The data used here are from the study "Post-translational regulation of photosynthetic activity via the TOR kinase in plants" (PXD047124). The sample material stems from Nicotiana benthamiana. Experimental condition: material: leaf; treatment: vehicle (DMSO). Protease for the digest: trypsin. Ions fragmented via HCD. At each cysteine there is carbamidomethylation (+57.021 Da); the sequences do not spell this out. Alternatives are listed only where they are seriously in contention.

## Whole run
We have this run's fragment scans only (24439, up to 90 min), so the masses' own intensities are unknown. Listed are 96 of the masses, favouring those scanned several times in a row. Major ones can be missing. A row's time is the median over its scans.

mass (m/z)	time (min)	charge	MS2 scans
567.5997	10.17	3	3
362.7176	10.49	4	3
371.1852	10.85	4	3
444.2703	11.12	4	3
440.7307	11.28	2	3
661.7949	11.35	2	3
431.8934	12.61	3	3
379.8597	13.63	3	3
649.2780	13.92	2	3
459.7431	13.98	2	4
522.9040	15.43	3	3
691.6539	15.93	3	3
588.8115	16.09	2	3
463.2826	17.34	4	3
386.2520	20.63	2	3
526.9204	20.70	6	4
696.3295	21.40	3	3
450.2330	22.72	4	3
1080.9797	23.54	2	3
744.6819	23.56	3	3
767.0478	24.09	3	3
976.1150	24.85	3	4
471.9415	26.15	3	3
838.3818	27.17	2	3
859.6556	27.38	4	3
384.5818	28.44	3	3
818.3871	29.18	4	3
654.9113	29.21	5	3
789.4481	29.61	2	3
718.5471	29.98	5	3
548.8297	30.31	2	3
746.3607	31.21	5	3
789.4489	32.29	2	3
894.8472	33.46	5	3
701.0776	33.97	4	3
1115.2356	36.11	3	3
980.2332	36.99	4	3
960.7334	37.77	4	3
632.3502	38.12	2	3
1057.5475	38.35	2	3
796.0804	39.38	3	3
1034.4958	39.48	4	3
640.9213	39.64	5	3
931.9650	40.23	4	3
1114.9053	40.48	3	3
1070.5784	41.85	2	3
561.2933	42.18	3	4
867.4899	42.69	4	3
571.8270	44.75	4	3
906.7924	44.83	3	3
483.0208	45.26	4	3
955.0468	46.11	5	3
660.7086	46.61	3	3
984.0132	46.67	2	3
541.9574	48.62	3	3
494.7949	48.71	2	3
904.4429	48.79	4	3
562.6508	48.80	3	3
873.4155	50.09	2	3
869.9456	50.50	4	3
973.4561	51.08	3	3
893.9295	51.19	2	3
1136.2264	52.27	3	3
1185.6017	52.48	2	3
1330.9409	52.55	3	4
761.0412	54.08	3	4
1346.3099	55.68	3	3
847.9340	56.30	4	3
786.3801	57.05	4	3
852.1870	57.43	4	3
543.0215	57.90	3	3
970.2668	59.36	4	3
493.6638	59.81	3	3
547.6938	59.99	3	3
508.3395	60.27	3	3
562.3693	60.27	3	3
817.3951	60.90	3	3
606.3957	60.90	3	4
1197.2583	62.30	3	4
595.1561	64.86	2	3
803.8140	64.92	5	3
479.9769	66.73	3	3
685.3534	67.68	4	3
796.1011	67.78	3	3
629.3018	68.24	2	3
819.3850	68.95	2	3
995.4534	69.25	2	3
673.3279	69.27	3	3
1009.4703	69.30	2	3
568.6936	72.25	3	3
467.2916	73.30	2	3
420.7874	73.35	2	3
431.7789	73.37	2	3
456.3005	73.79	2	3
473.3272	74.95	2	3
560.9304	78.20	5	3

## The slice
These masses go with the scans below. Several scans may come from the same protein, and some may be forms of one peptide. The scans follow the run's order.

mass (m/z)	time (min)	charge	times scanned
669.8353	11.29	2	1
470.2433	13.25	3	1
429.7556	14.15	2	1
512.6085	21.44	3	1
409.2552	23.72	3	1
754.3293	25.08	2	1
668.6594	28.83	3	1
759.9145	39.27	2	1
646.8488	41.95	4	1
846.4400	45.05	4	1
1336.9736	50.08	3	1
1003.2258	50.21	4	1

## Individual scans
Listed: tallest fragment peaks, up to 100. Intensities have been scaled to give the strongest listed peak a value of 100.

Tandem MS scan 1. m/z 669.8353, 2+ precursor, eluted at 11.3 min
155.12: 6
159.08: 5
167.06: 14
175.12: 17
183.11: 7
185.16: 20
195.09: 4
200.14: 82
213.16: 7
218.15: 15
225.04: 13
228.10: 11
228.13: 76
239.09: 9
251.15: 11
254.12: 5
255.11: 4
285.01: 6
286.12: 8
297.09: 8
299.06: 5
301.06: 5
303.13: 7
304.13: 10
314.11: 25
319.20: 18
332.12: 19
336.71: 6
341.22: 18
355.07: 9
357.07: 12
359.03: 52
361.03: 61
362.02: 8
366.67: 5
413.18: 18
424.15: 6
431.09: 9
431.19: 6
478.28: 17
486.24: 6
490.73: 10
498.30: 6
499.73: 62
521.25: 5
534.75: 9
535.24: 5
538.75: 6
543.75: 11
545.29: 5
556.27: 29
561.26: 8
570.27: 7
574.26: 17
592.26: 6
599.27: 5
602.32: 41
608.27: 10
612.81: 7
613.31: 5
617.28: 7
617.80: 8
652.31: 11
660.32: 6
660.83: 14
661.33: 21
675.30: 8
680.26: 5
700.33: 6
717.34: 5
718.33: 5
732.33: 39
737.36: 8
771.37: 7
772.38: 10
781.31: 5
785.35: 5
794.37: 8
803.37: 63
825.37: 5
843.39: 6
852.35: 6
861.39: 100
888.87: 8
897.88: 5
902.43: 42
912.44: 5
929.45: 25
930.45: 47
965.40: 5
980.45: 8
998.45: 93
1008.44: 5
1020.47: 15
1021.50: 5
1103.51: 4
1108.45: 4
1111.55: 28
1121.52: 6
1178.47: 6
What each peak is: y2 +AK = 218.15, y3 +T = 319.20, y5 +PE = 545.29, y6 +G = 602.32, y7 +D = 717.34, y9 +GS = 861.39, y10 +H = 998.45, y10²⁺ = 499.73, y11 +I = 1111.55, y11²⁺ = 556.27, y12²⁺ +I = 612.81, b2 +NI = 228.13, b3 +I = 341.22, b4 +H = 478.28, b7 +GSD = 737.36, b8 +G = 794.37, b10 +PE = 1020.47, b11 +T = 1121.52, b11²⁺ = 561.26, y9-H2O = 843.39, y10-H2O = 980.45, y10-H2O²⁺ = 490.73, b11-H2O = 1103.51, a2 = 200.14, precursor-H2O²⁺ = 660.83, precursor-NH3²⁺ = 661.33, int(HG) = 195.09, int(IH) = 251.15
Proposed peptide: NIIHGSDGPETAK (99%)

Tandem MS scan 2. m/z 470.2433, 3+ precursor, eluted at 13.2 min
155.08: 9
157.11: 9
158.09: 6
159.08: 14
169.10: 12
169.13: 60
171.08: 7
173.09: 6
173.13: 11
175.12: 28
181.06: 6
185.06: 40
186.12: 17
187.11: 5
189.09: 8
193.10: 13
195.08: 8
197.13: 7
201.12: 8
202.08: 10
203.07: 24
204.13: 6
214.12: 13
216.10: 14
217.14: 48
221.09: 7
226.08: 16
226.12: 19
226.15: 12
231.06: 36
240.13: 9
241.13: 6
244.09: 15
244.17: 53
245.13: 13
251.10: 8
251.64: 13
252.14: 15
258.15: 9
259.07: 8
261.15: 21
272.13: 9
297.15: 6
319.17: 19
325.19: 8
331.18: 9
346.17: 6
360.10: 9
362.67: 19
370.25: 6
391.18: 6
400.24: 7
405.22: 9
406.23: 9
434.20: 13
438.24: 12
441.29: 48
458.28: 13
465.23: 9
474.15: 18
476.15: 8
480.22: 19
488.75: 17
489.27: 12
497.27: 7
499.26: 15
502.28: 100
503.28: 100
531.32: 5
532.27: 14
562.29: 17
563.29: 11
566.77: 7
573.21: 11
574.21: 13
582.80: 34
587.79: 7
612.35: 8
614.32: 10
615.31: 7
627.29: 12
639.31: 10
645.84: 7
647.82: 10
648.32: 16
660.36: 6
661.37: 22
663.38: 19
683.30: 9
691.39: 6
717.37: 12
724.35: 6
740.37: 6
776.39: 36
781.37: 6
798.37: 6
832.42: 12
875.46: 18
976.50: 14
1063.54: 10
What each peak is: y1 +R = 175.12, y3 +GS = 319.17, y4 +D = 434.20, y5 +K = 562.29, y6 +V = 661.37, y6²⁺ = 331.18, y7 +D = 776.39, y8 +V = 875.46, y8²⁺ = 438.24, y9 +T = 976.50, y9²⁺ = 488.75, y10 +S = 1063.54, y10²⁺ = 532.27, y11²⁺ +T = 582.80, y12²⁺ +M = 648.32, b2 +IM = 245.13, b3 +T = 346.17, y1-H2O = 157.11, y1-NH3 = 158.09, y12-H2O²⁺ = 639.31, b6-H2O = 615.31, a2 = 217.14
Proposed peptide: IMTSTVDVKDGSR (99%)

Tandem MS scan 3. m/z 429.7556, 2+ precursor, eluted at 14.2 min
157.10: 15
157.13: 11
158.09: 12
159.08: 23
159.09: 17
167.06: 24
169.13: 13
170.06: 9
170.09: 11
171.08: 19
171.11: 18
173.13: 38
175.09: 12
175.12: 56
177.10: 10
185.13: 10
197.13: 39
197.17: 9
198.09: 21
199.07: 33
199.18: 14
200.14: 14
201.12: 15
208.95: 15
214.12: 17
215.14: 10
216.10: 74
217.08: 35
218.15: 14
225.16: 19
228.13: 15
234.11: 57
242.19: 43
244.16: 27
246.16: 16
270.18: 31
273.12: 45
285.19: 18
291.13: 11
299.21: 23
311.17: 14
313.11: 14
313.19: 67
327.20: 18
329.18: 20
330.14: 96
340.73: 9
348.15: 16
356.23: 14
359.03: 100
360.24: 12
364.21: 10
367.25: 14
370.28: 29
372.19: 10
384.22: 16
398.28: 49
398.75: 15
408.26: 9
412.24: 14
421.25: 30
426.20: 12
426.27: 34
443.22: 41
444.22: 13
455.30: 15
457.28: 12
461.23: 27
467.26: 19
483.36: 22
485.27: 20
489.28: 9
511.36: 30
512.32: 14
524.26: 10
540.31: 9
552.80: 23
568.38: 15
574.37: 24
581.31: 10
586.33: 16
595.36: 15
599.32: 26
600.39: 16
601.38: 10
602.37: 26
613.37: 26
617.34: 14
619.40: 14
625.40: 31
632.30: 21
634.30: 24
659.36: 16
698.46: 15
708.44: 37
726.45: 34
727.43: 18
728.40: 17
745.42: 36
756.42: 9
What each peak is: y2 +TN = 234.11, y3 +G = 291.13, y4 +G = 348.15, y5 +L = 461.23, y8 +KGV = 745.42, b2 +LK = 242.19, b3 +G = 299.21, b4 +V = 398.28, b5 +L = 511.36, b6 +G = 568.38, b7 +G = 625.40, b8 +T = 726.45, y2-H2O = 216.10, y2-NH3 = 217.08, y3-H2O = 273.12, y4-H2O = 330.14, y5-H2O = 443.22, y7-H2O = 599.32, y8-NH3 = 728.40, y8-H2O²⁺ = 364.21, b2-NH3 = 225.16, b8-H2O = 708.44, a4 = 370.28, a5 = 483.36, a8 = 698.46, int(LGG) = 228.13, int(GVL) = 270.18, int(KGV) = 285.19, int(GVLG) = 327.20, int(LGGT) = 329.18
Proposed peptide: LKGVLGGTN (99%)

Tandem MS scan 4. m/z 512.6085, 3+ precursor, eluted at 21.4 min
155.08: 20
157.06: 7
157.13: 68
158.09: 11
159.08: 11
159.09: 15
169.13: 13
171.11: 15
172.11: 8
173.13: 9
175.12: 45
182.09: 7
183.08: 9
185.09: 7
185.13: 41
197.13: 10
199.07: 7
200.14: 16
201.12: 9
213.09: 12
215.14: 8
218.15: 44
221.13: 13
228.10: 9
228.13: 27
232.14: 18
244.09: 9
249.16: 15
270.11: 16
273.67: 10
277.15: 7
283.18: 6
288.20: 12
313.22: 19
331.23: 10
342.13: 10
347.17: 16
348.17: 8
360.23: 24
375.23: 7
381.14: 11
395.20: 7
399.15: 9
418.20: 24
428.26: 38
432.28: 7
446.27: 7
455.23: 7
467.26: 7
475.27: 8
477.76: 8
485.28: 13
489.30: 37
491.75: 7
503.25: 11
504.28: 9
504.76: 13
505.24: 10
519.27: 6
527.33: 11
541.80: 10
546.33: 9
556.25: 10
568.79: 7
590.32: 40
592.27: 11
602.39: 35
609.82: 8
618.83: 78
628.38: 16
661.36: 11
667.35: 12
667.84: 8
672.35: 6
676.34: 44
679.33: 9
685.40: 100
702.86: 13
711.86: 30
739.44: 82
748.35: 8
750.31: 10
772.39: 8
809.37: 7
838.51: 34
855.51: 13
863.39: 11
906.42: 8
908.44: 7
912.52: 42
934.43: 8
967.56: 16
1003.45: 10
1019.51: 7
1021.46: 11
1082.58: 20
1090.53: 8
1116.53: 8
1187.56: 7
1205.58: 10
What each peak is: y2 +AK = 218.15, y3 +I = 331.23, y4 +T = 432.28, y5 +G = 489.30, y6 +L = 602.39, y7 +H = 739.44, y8 +V = 838.51, y9 +E = 967.56, y10 +D = 1082.58, y10²⁺ = 541.80, y11²⁺ +P = 590.32, y12²⁺ +G = 618.83, y13²⁺ +D = 676.34, y14²⁺ +A = 711.86, b2 +IA = 185.13, b9 = 934.43, b12 +LGT = 1205.58, y2-H2O = 200.14, y2-NH3 = 201.12, y3-H2O = 313.22, y9-H2O²⁺ = 475.27, y13-NH3²⁺ = 667.84, y14-H2O²⁺ = 702.86, b12-H2O = 1187.56, a2 = 157.13, int(GP) = 155.08, int(GT) = 159.08, int(LG) = 171.11, int(PD-CO) = 185.09, int(TI-H2O) = 197.13, int(PD) = 213.09, int(TI) = 215.14, int(ADG) = 244.09, int(DGP) = 270.11, int(PDE) = 342.13, int(GPDE) = 399.15
Proposed peptide: IADGPDEVHLGTIAK (99%)

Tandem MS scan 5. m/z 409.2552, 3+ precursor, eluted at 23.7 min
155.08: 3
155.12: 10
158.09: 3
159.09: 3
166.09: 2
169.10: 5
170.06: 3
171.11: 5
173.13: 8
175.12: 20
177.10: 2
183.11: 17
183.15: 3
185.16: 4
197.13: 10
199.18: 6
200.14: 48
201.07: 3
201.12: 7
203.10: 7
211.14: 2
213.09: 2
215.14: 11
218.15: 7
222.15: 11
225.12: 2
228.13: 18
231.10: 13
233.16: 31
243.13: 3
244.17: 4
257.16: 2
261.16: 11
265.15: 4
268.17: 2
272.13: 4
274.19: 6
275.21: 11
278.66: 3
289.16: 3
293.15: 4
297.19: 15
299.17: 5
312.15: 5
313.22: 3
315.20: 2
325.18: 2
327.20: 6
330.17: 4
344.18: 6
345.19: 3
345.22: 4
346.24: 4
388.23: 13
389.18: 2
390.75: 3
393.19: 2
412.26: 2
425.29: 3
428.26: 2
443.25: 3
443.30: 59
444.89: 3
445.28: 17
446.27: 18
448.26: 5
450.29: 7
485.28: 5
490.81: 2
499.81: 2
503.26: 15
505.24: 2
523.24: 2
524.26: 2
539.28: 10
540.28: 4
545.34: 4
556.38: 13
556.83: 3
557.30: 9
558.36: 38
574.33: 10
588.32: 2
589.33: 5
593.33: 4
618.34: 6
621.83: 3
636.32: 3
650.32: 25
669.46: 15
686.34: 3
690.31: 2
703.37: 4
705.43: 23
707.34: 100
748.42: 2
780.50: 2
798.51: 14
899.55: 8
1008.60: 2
What each peak is: y2 +KK = 275.21, y3 +A = 346.24, y4 +P = 443.30, y4²⁺ = 222.15, y5 +L = 556.38, y6 +I = 669.46, y7 +E = 798.51, y8 +T = 899.55, y9²⁺ +V = 499.81, b2 +NI = 228.13, b3 +V = 327.20, y4-H2O = 425.29, y7-H2O = 780.50, y7-H2O²⁺ = 390.75, y9-H2O²⁺ = 490.81, b5-H2O = 539.28, a2 = 200.14, int(PAK) = 297.19, int(VTE-H2O) = 312.15, int(VTE) = 330.17, int(IVTE) = 443.25
Proposed peptide: NIVTEILPAKK (99%)

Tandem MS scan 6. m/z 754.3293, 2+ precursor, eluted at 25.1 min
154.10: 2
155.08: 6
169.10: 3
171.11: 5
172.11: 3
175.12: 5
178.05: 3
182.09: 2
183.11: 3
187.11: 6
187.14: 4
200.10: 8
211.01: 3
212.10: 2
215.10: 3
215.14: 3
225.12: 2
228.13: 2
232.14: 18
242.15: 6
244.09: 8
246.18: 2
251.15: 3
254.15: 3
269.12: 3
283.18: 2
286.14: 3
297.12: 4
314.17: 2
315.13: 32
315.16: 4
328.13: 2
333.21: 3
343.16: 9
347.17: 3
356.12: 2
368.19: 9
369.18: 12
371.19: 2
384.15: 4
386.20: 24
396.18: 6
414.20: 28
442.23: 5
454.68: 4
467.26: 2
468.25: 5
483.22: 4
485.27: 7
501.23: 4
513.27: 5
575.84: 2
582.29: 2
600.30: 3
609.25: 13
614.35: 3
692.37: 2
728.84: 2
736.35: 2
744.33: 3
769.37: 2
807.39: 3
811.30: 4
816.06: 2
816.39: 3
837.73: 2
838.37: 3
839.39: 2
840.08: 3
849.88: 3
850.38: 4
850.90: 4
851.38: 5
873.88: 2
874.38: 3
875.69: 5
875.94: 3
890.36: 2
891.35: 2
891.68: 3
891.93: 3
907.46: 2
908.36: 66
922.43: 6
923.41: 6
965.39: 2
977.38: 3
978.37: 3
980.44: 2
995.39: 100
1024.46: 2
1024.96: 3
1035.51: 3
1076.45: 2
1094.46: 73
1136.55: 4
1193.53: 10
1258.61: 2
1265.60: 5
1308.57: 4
What each peak is: y1 +R = 175.12, y2 +G = 232.14, y3 +D = 347.17, y5 +MM = 609.25, y7 +SD = 811.30, y8 +P = 908.36, y8²⁺ = 454.68, y9 +S = 995.39, y10 +V = 1094.46, y11 +V = 1193.53, y12 +D = 1308.57, b3 +AGA = 200.10, b4 +D = 315.13, b5 +V = 414.20, b6 +V = 513.27, b7 +S = 600.30, y8-H2O = 890.36, y9-H2O = 977.38, y9-NH3 = 978.37, y10-H2O = 1076.45, b3-H2O = 182.09, b4-H2O = 297.12, b5-H2O = 396.18, b7-H2O = 582.29, a3 = 172.11, a5 = 386.20, a6 = 485.27, int(VS-H2O) = 169.10, int(VS) = 187.11, int(DV) = 215.10, int(GAD) = 244.09, int(ADV) = 286.14, int(DVV) = 314.17, int(GADV) = 343.16, int(VSPS) = 371.19
Proposed peptide: AGADVVSPSDMMDGR (99%)

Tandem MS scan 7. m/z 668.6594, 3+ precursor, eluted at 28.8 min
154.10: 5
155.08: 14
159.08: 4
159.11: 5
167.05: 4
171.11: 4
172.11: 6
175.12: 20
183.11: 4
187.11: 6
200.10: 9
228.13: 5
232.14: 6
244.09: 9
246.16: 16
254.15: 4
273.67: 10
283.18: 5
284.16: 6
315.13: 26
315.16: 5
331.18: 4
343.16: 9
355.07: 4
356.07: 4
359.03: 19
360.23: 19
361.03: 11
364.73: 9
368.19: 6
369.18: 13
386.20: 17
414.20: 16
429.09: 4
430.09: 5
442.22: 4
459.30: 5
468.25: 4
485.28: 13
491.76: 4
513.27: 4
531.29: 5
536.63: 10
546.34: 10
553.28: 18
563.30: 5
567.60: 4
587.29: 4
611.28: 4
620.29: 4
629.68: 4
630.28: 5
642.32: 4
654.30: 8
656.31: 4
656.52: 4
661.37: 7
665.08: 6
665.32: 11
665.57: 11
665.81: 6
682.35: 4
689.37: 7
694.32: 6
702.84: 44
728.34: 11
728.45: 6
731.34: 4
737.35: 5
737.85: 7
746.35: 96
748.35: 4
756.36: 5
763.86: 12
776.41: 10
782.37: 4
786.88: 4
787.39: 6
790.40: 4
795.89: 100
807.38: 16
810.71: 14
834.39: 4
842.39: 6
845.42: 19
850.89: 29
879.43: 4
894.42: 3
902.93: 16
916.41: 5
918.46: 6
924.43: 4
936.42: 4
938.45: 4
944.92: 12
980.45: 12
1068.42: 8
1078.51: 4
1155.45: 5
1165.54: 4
Compared with scan 6, this peptide measures about 496.31 Da heavier. The peaks in common include that scan's b3, b4, b5, b6 and y1. Moved by the same mass, divided by the ion's charge: scan 6's y2 to 728.45 (y7 here), y8²⁺ to 702.84 (y13²⁺ here).
What each peak is: y1 +R = 175.12, y7 = 728.45, y7²⁺ = 364.73, y10²⁺ +MMD = 553.28, y13²⁺ +PSD = 702.84, y14²⁺ +S = 746.35, y15²⁺ +V = 795.89, y16²⁺ +V = 845.42, y17²⁺ +D = 902.93, y18²⁺ +A = 938.45, b3 +AGA = 200.10, b4 +D = 315.13, b5 +V = 414.20, b6 +V = 513.27, y13-NH3²⁺ = 694.32, y14-H2O²⁺ = 737.35, y14-NH3²⁺ = 737.85, y15-H2O²⁺ = 786.88, y17-NH3²⁺ = 894.42, a3 = 172.11, a5 = 386.20, int(VS-CO) = 159.11, int(VS) = 187.11, int(VGA) = 228.13, int(GAD) = 244.09, int(GADV) = 343.16
Proposed peptide: AGADVVSPSDMMDGRVGAIR (99%)

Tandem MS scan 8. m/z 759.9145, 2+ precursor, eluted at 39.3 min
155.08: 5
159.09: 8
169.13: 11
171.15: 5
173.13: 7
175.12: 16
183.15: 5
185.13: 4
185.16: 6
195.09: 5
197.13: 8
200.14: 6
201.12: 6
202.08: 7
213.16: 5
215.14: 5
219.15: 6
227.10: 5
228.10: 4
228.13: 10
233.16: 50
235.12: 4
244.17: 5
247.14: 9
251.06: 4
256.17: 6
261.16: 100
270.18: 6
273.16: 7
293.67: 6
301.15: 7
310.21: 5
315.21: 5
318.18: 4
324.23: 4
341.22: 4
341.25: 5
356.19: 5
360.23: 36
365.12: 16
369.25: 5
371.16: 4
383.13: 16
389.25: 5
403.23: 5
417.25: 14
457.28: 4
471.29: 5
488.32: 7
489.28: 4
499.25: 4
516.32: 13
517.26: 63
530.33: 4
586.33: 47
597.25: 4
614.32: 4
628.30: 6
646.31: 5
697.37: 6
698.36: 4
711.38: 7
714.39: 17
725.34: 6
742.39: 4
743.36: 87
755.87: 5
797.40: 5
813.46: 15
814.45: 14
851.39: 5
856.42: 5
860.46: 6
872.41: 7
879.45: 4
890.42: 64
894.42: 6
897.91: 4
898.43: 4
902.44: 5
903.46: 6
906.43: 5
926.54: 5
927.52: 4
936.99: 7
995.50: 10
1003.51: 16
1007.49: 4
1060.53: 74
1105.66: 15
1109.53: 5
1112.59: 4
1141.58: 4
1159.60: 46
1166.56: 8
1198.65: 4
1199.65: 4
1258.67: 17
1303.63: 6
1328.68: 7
What each peak is: y5 = 517.26, y6 +E = 646.31, y7 +P = 743.36, y8 +F = 890.42, y9 +I = 1003.51, y10 +G = 1060.53, y11 +V = 1159.60, y12 +V = 1258.67, b2 +IF = 261.16, b3 +V = 360.23, b5 +VG = 516.32, y5-H2O = 499.25, y7-H2O = 725.34, y8-H2O = 872.41, y11-H2O = 1141.58, a2 = 233.16, a5 = 488.32, int(FV-CO) = 219.15, int(PE) = 227.10, int(FV) = 247.14, int(VVG) = 256.17, int(VGI) = 270.18, int(GIF) = 318.18, int(VVGI) = 369.25, int(EPSG) = 371.16, int(FVVG) = 403.23, int(VGIF) = 417.25
Proposed peptide: IFVVGIFPEPSGEK (99%)

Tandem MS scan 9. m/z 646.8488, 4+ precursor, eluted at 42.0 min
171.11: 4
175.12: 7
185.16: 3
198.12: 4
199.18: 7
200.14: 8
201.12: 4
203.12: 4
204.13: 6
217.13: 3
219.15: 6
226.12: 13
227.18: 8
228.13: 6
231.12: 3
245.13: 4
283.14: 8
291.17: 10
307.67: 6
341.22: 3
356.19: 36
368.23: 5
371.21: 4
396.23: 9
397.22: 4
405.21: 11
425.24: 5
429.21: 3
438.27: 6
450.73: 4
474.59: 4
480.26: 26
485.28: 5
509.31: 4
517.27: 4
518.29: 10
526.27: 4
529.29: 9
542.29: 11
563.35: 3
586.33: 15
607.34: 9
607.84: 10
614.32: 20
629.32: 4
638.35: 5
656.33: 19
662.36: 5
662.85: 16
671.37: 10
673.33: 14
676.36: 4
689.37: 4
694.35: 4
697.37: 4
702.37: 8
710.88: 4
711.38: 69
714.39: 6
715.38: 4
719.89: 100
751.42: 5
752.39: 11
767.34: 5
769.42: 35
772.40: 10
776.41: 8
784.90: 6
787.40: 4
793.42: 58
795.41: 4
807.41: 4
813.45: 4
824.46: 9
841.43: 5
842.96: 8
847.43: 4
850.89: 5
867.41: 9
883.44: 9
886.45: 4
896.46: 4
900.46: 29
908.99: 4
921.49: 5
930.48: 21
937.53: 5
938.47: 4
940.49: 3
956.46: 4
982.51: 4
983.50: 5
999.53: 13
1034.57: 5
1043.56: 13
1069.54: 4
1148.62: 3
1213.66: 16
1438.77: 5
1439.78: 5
What each peak is: y2 +GK = 204.13, y3 +S = 291.17, y4 +N = 405.21, y5 +I = 518.29, y7 +FQ = 793.42, y8 +H = 930.48, y9 +L = 1043.56, y11 +GL = 1213.66, y11²⁺ = 607.34, y12²⁺ +Q = 671.37, y13 +P = 1438.77, y13²⁺ = 719.89, y13³⁺ = 480.26, y14³⁺ +F = 529.29, y15²⁺ +V = 842.96, b2 +NL = 228.13, b6 = 656.33, b7 +I = 769.42, b8 +M = 900.46, b8²⁺ = 450.73, b9 +V = 999.53, y6-NH3 = 629.32, y12-H2O²⁺ = 662.36, y12-NH3²⁺ = 662.85, y13-NH3²⁺ = 711.38, b7-H2O = 751.42, b7-NH3 = 752.39, b8-NH3 = 883.44, b9-NH3 = 982.51, a2 = 200.14, int(GL) = 171.11, int(PQ-CO) = 198.12, int(LL-CO) = 199.18, int(MV-CO) = 203.12, int(PQ) = 226.12, int(LL) = 227.18, int(MV) = 231.12, int(IM) = 245.13, int(PQG) = 283.14, int(QIN) = 356.19, int(PQGL) = 396.23, int(KQGD) = 429.21, int(PQGLL) = 509.31, y11²⁺ isotope = 607.84, y13 isotope = 1439.78
Proposed peptide: NLKQGDIMVFPQGLLHFQINSGK (99%)

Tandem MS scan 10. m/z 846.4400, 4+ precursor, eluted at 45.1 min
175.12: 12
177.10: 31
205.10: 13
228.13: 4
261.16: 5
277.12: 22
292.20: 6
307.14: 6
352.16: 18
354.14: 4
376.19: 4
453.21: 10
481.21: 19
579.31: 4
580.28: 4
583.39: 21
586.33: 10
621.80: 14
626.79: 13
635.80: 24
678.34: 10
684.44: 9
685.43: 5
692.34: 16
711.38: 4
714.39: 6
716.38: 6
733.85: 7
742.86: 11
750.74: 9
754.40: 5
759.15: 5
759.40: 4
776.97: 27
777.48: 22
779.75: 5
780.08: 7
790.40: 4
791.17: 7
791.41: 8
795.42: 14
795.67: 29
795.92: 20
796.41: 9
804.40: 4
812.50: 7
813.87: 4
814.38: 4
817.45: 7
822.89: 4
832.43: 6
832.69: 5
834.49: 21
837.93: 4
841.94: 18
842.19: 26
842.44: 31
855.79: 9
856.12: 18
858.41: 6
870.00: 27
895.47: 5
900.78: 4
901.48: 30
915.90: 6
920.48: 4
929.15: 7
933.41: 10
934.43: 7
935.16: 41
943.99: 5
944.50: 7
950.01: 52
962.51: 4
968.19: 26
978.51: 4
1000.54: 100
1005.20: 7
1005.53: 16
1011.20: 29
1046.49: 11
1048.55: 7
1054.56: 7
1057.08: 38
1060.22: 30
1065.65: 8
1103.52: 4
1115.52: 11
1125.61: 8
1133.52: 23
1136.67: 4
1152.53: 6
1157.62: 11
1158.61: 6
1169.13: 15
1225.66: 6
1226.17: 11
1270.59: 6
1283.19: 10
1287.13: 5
What each peak is: y1 +R = 175.12, y5 = 583.39, y5²⁺ = 292.20, y6 +T = 684.44, y7 +Q = 812.50, y10 +PGV = 1065.65, y11 +A = 1136.67, y14²⁺ +FLR = 776.97, y15²⁺ +D = 834.49, y16²⁺ +A = 870.00, y17²⁺ +C = 950.01, y18²⁺ +T = 1000.54, y19²⁺ +L = 1057.08, y20²⁺ +H = 1125.61, y20³⁺ = 750.74, y21²⁺ +S = 1169.13, y21³⁺ = 779.75, y22²⁺ +I = 1225.66, y22³⁺ = 817.45, y23²⁺ +D = 1283.19, y23³⁺ = 855.79, y24³⁺ +H = 901.48, y25³⁺ +T = 935.16, y26³⁺ +V = 968.19, y27³⁺ +E = 1011.20, y28³⁺ +F = 1060.22, y28⁴⁺ = 795.42, b2 +GF = 205.10, b3 +F = 352.16, b4 +E = 481.21, b5 +V = 580.28, b8 +THD = 933.41, b9 +I = 1046.49, b10 +S = 1133.52, b11 +H = 1270.59, b11²⁺ = 635.80, b12²⁺ +L = 692.34, b13²⁺ +T = 742.86, b16²⁺ +CAD = 915.90, b10-H2O = 1115.52, b11-H2O²⁺ = 626.79, b13-H2O²⁺ = 733.85, b14-H2O²⁺ = 813.87, a2 = 177.10, a4 = 453.21, precursor-H2O⁴⁺ = 841.94, precursor-NH3⁴⁺ = 842.19, int(VQ) = 228.13, int(FL) = 261.16, int(FE) = 277.12, int(THD) = 354.14, int(FEV) = 376.19, y21³⁺ isotope = 780.08, y28⁴⁺ isotope = 795.67, y28⁴⁺ 2nd isotope = 795.92, precursor-NH3⁴⁺ isotope = 842.44, y23³⁺ isotope = 856.12, y22²⁺ isotope = 1226.17
Proposed peptide: GFFEVTHDISHLTCADFLRAPGVQTPVIVR (75%)

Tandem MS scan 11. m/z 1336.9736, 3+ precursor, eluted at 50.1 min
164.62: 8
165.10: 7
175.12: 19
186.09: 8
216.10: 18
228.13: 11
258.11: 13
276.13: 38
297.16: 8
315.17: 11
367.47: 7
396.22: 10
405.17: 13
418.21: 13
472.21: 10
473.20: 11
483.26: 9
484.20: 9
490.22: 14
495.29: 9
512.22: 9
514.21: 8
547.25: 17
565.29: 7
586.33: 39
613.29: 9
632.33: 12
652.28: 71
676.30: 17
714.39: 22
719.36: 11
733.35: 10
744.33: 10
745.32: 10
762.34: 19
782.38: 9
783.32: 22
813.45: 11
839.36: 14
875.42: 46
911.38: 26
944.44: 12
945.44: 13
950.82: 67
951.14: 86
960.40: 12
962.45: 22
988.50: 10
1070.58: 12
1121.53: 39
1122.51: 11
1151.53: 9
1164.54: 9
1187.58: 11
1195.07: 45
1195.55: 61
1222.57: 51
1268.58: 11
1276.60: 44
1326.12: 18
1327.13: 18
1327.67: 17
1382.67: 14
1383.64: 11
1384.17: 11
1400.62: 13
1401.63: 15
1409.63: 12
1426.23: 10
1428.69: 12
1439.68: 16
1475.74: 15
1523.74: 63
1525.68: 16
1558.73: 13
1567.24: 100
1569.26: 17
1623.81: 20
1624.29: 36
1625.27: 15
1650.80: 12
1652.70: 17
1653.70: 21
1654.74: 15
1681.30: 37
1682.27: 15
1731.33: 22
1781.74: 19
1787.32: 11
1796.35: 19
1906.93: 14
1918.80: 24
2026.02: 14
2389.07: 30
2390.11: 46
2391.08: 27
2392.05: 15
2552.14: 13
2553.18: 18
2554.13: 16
What each peak is: y1 +R = 175.12, y5 = 652.28, y6 +M = 783.32, y8 +GA = 911.38, y10 +PI = 1121.53, y11 +T = 1222.57, y15 = 1652.70, y16 +E = 1781.74, y17 +H = 1918.80, y21 = 2389.07, y21²⁺ = 1195.07, y22 +Y = 2552.14, y22²⁺ = 1276.60, y23²⁺ +V = 1326.12, y24²⁺ +L = 1382.67, y25²⁺ +N = 1439.68, y27²⁺ +PA = 1523.74, y28²⁺ +S = 1567.24, y29²⁺ +I = 1623.81, y31²⁺ +TN = 1731.33, b4 = 418.21, b5 +E = 547.25, b7 +TN = 762.34, b8 +I = 875.42, b9 +S = 962.45, y28-NH3²⁺ = 1558.73, y32-NH3²⁺ = 1787.32, b7-H2O = 744.33, b7-NH3 = 745.32, b9-H2O = 944.44, b9-NH3 = 945.44, b24-H2O²⁺ = 1327.13, b29-NH3²⁺ = 1569.26, int(AN) = 186.09, int(TN) = 216.10, int(NI) = 228.13, int(QE) = 258.11, int(FQ) = 276.13, int(NIS-H2O) = 297.16, int(NIS) = 315.17, int(PANL) = 396.22, int(FQE) = 405.17, int(QETN) = 473.20, int(PANLV) = 495.29, y15 isotope = 1653.70
Proposed peptide: AAFQETNISPANLVYPLFIHEGEEDTPIGAMPGCYR as its M+1 isotope (99%)

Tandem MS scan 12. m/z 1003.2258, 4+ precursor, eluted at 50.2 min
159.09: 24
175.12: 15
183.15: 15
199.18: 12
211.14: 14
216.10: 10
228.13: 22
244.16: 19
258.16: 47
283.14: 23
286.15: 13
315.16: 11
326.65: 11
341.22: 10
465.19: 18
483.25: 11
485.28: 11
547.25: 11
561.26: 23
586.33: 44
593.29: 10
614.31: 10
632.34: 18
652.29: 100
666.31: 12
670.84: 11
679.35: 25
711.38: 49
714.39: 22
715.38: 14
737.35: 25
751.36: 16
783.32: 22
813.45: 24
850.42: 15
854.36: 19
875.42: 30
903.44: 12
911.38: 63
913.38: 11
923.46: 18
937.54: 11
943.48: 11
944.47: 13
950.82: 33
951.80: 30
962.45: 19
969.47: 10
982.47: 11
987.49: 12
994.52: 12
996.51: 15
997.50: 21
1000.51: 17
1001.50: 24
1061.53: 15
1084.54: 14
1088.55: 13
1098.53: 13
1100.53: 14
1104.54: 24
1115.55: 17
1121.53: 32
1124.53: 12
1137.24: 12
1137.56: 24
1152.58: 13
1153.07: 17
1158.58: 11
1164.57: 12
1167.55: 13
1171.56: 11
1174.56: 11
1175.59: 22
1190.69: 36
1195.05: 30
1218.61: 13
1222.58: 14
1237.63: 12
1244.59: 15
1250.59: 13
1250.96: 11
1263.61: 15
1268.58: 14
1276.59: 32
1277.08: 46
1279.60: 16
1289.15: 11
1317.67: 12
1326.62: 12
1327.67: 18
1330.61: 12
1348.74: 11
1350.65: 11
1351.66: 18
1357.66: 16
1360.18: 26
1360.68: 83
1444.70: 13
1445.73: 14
What each peak is: y1 +R = 175.12, y5 = 652.29, y5²⁺ = 326.65, y6 +M = 783.32, y7 +A = 854.36, y8 +G = 911.38, y10 +PI = 1121.53, y10²⁺ = 561.26, y11 +T = 1222.58, y21²⁺ = 1195.05, y22²⁺ +Y = 1276.59, b5 = 547.25, b8 +TNI = 875.42, b9 +S = 962.45, b12 +PAN = 1244.59, b13 +L = 1357.66, int(PAN) = 283.14, int(NIS) = 315.16
Proposed peptide: AAFQETNISPANLVYPLFIHEGEEDTPIGAMPGCYR as its M+2 isotope (80%); AAFQETNISPAN(+0.98)LVYPLFIHEGEEDTPIGAMPGCYR as its M+1 isotope (10%)
The extra dalton could be deamidation or an isotope peak.

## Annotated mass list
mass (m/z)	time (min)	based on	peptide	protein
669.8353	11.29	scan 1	NIIHGSDGPETAK	Nucleoside diphosphate kinase 3 (A0AC58SHZ7)
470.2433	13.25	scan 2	IMTSTVDVKDGSR	Uncharacterized protein At2g34160-like isoform X1 (A0A1U7WN78)
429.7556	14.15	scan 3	LKGVLGGTN	Germin-like protein (A0A1U7WYB1)
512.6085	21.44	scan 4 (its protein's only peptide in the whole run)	IADGPDEVHLGTIAK	Acyl-CoA dehydrogenase family member 10 (A0A1U7VH76) (rests on one peptide)
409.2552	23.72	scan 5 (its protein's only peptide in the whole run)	NIVTEILPAKK	Peptide methionine sulfoxide reductase (A0A1U7XKP6) (rests on one peptide)
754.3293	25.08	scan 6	AGADVVSPSDMMDGR	Delta-aminolevulinic acid dehydratase (A0A1U7X7J1)
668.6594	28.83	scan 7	AGADVVSPSDMMDGRVGAIR	Delta-aminolevulinic acid dehydratase (A0A1U7X7J1)
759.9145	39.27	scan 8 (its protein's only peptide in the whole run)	IFVVGIFPEPSGEK	PDI2 (rests on one peptide)
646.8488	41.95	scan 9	NLKQGDIMVFPQGLLHFQINSGK	Germin-like protein (A0A1U7WYB1)
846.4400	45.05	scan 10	GFFEVTHDISHLTCADFLRAPGVQTPVIVR (uncertain)	-
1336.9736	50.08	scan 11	AAFQETNISPANLVYPLFIHEGEEDTPIGAMPGCYR as its M+1 isotope	Delta-aminolevulinic acid dehydratase (A0A1U7X7J1)
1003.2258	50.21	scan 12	AAFQETNISPANLVYPLFIHEGEEDTPIGAMPGCYR as its M+2 isotope (uncertain)	Delta-aminolevulinic acid dehydratase (A0A1U7X7J1)

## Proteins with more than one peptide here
- Scans 3 and 9: 2 peptides of Germin-like protein (LOC104233238, A0A1U7WYB1, Nicotiana sylvestris). These scans cover residues 133-155 and 202-210 of its 210 residues.
- Scans 6, 7, 11 and 12: 3 peptides of Delta-aminolevulinic acid dehydratase (LOC104235927, A0A1U7X7J1, Nicotiana sylvestris). These scans cover residues 119-154 and 260-279 of its 430 residues.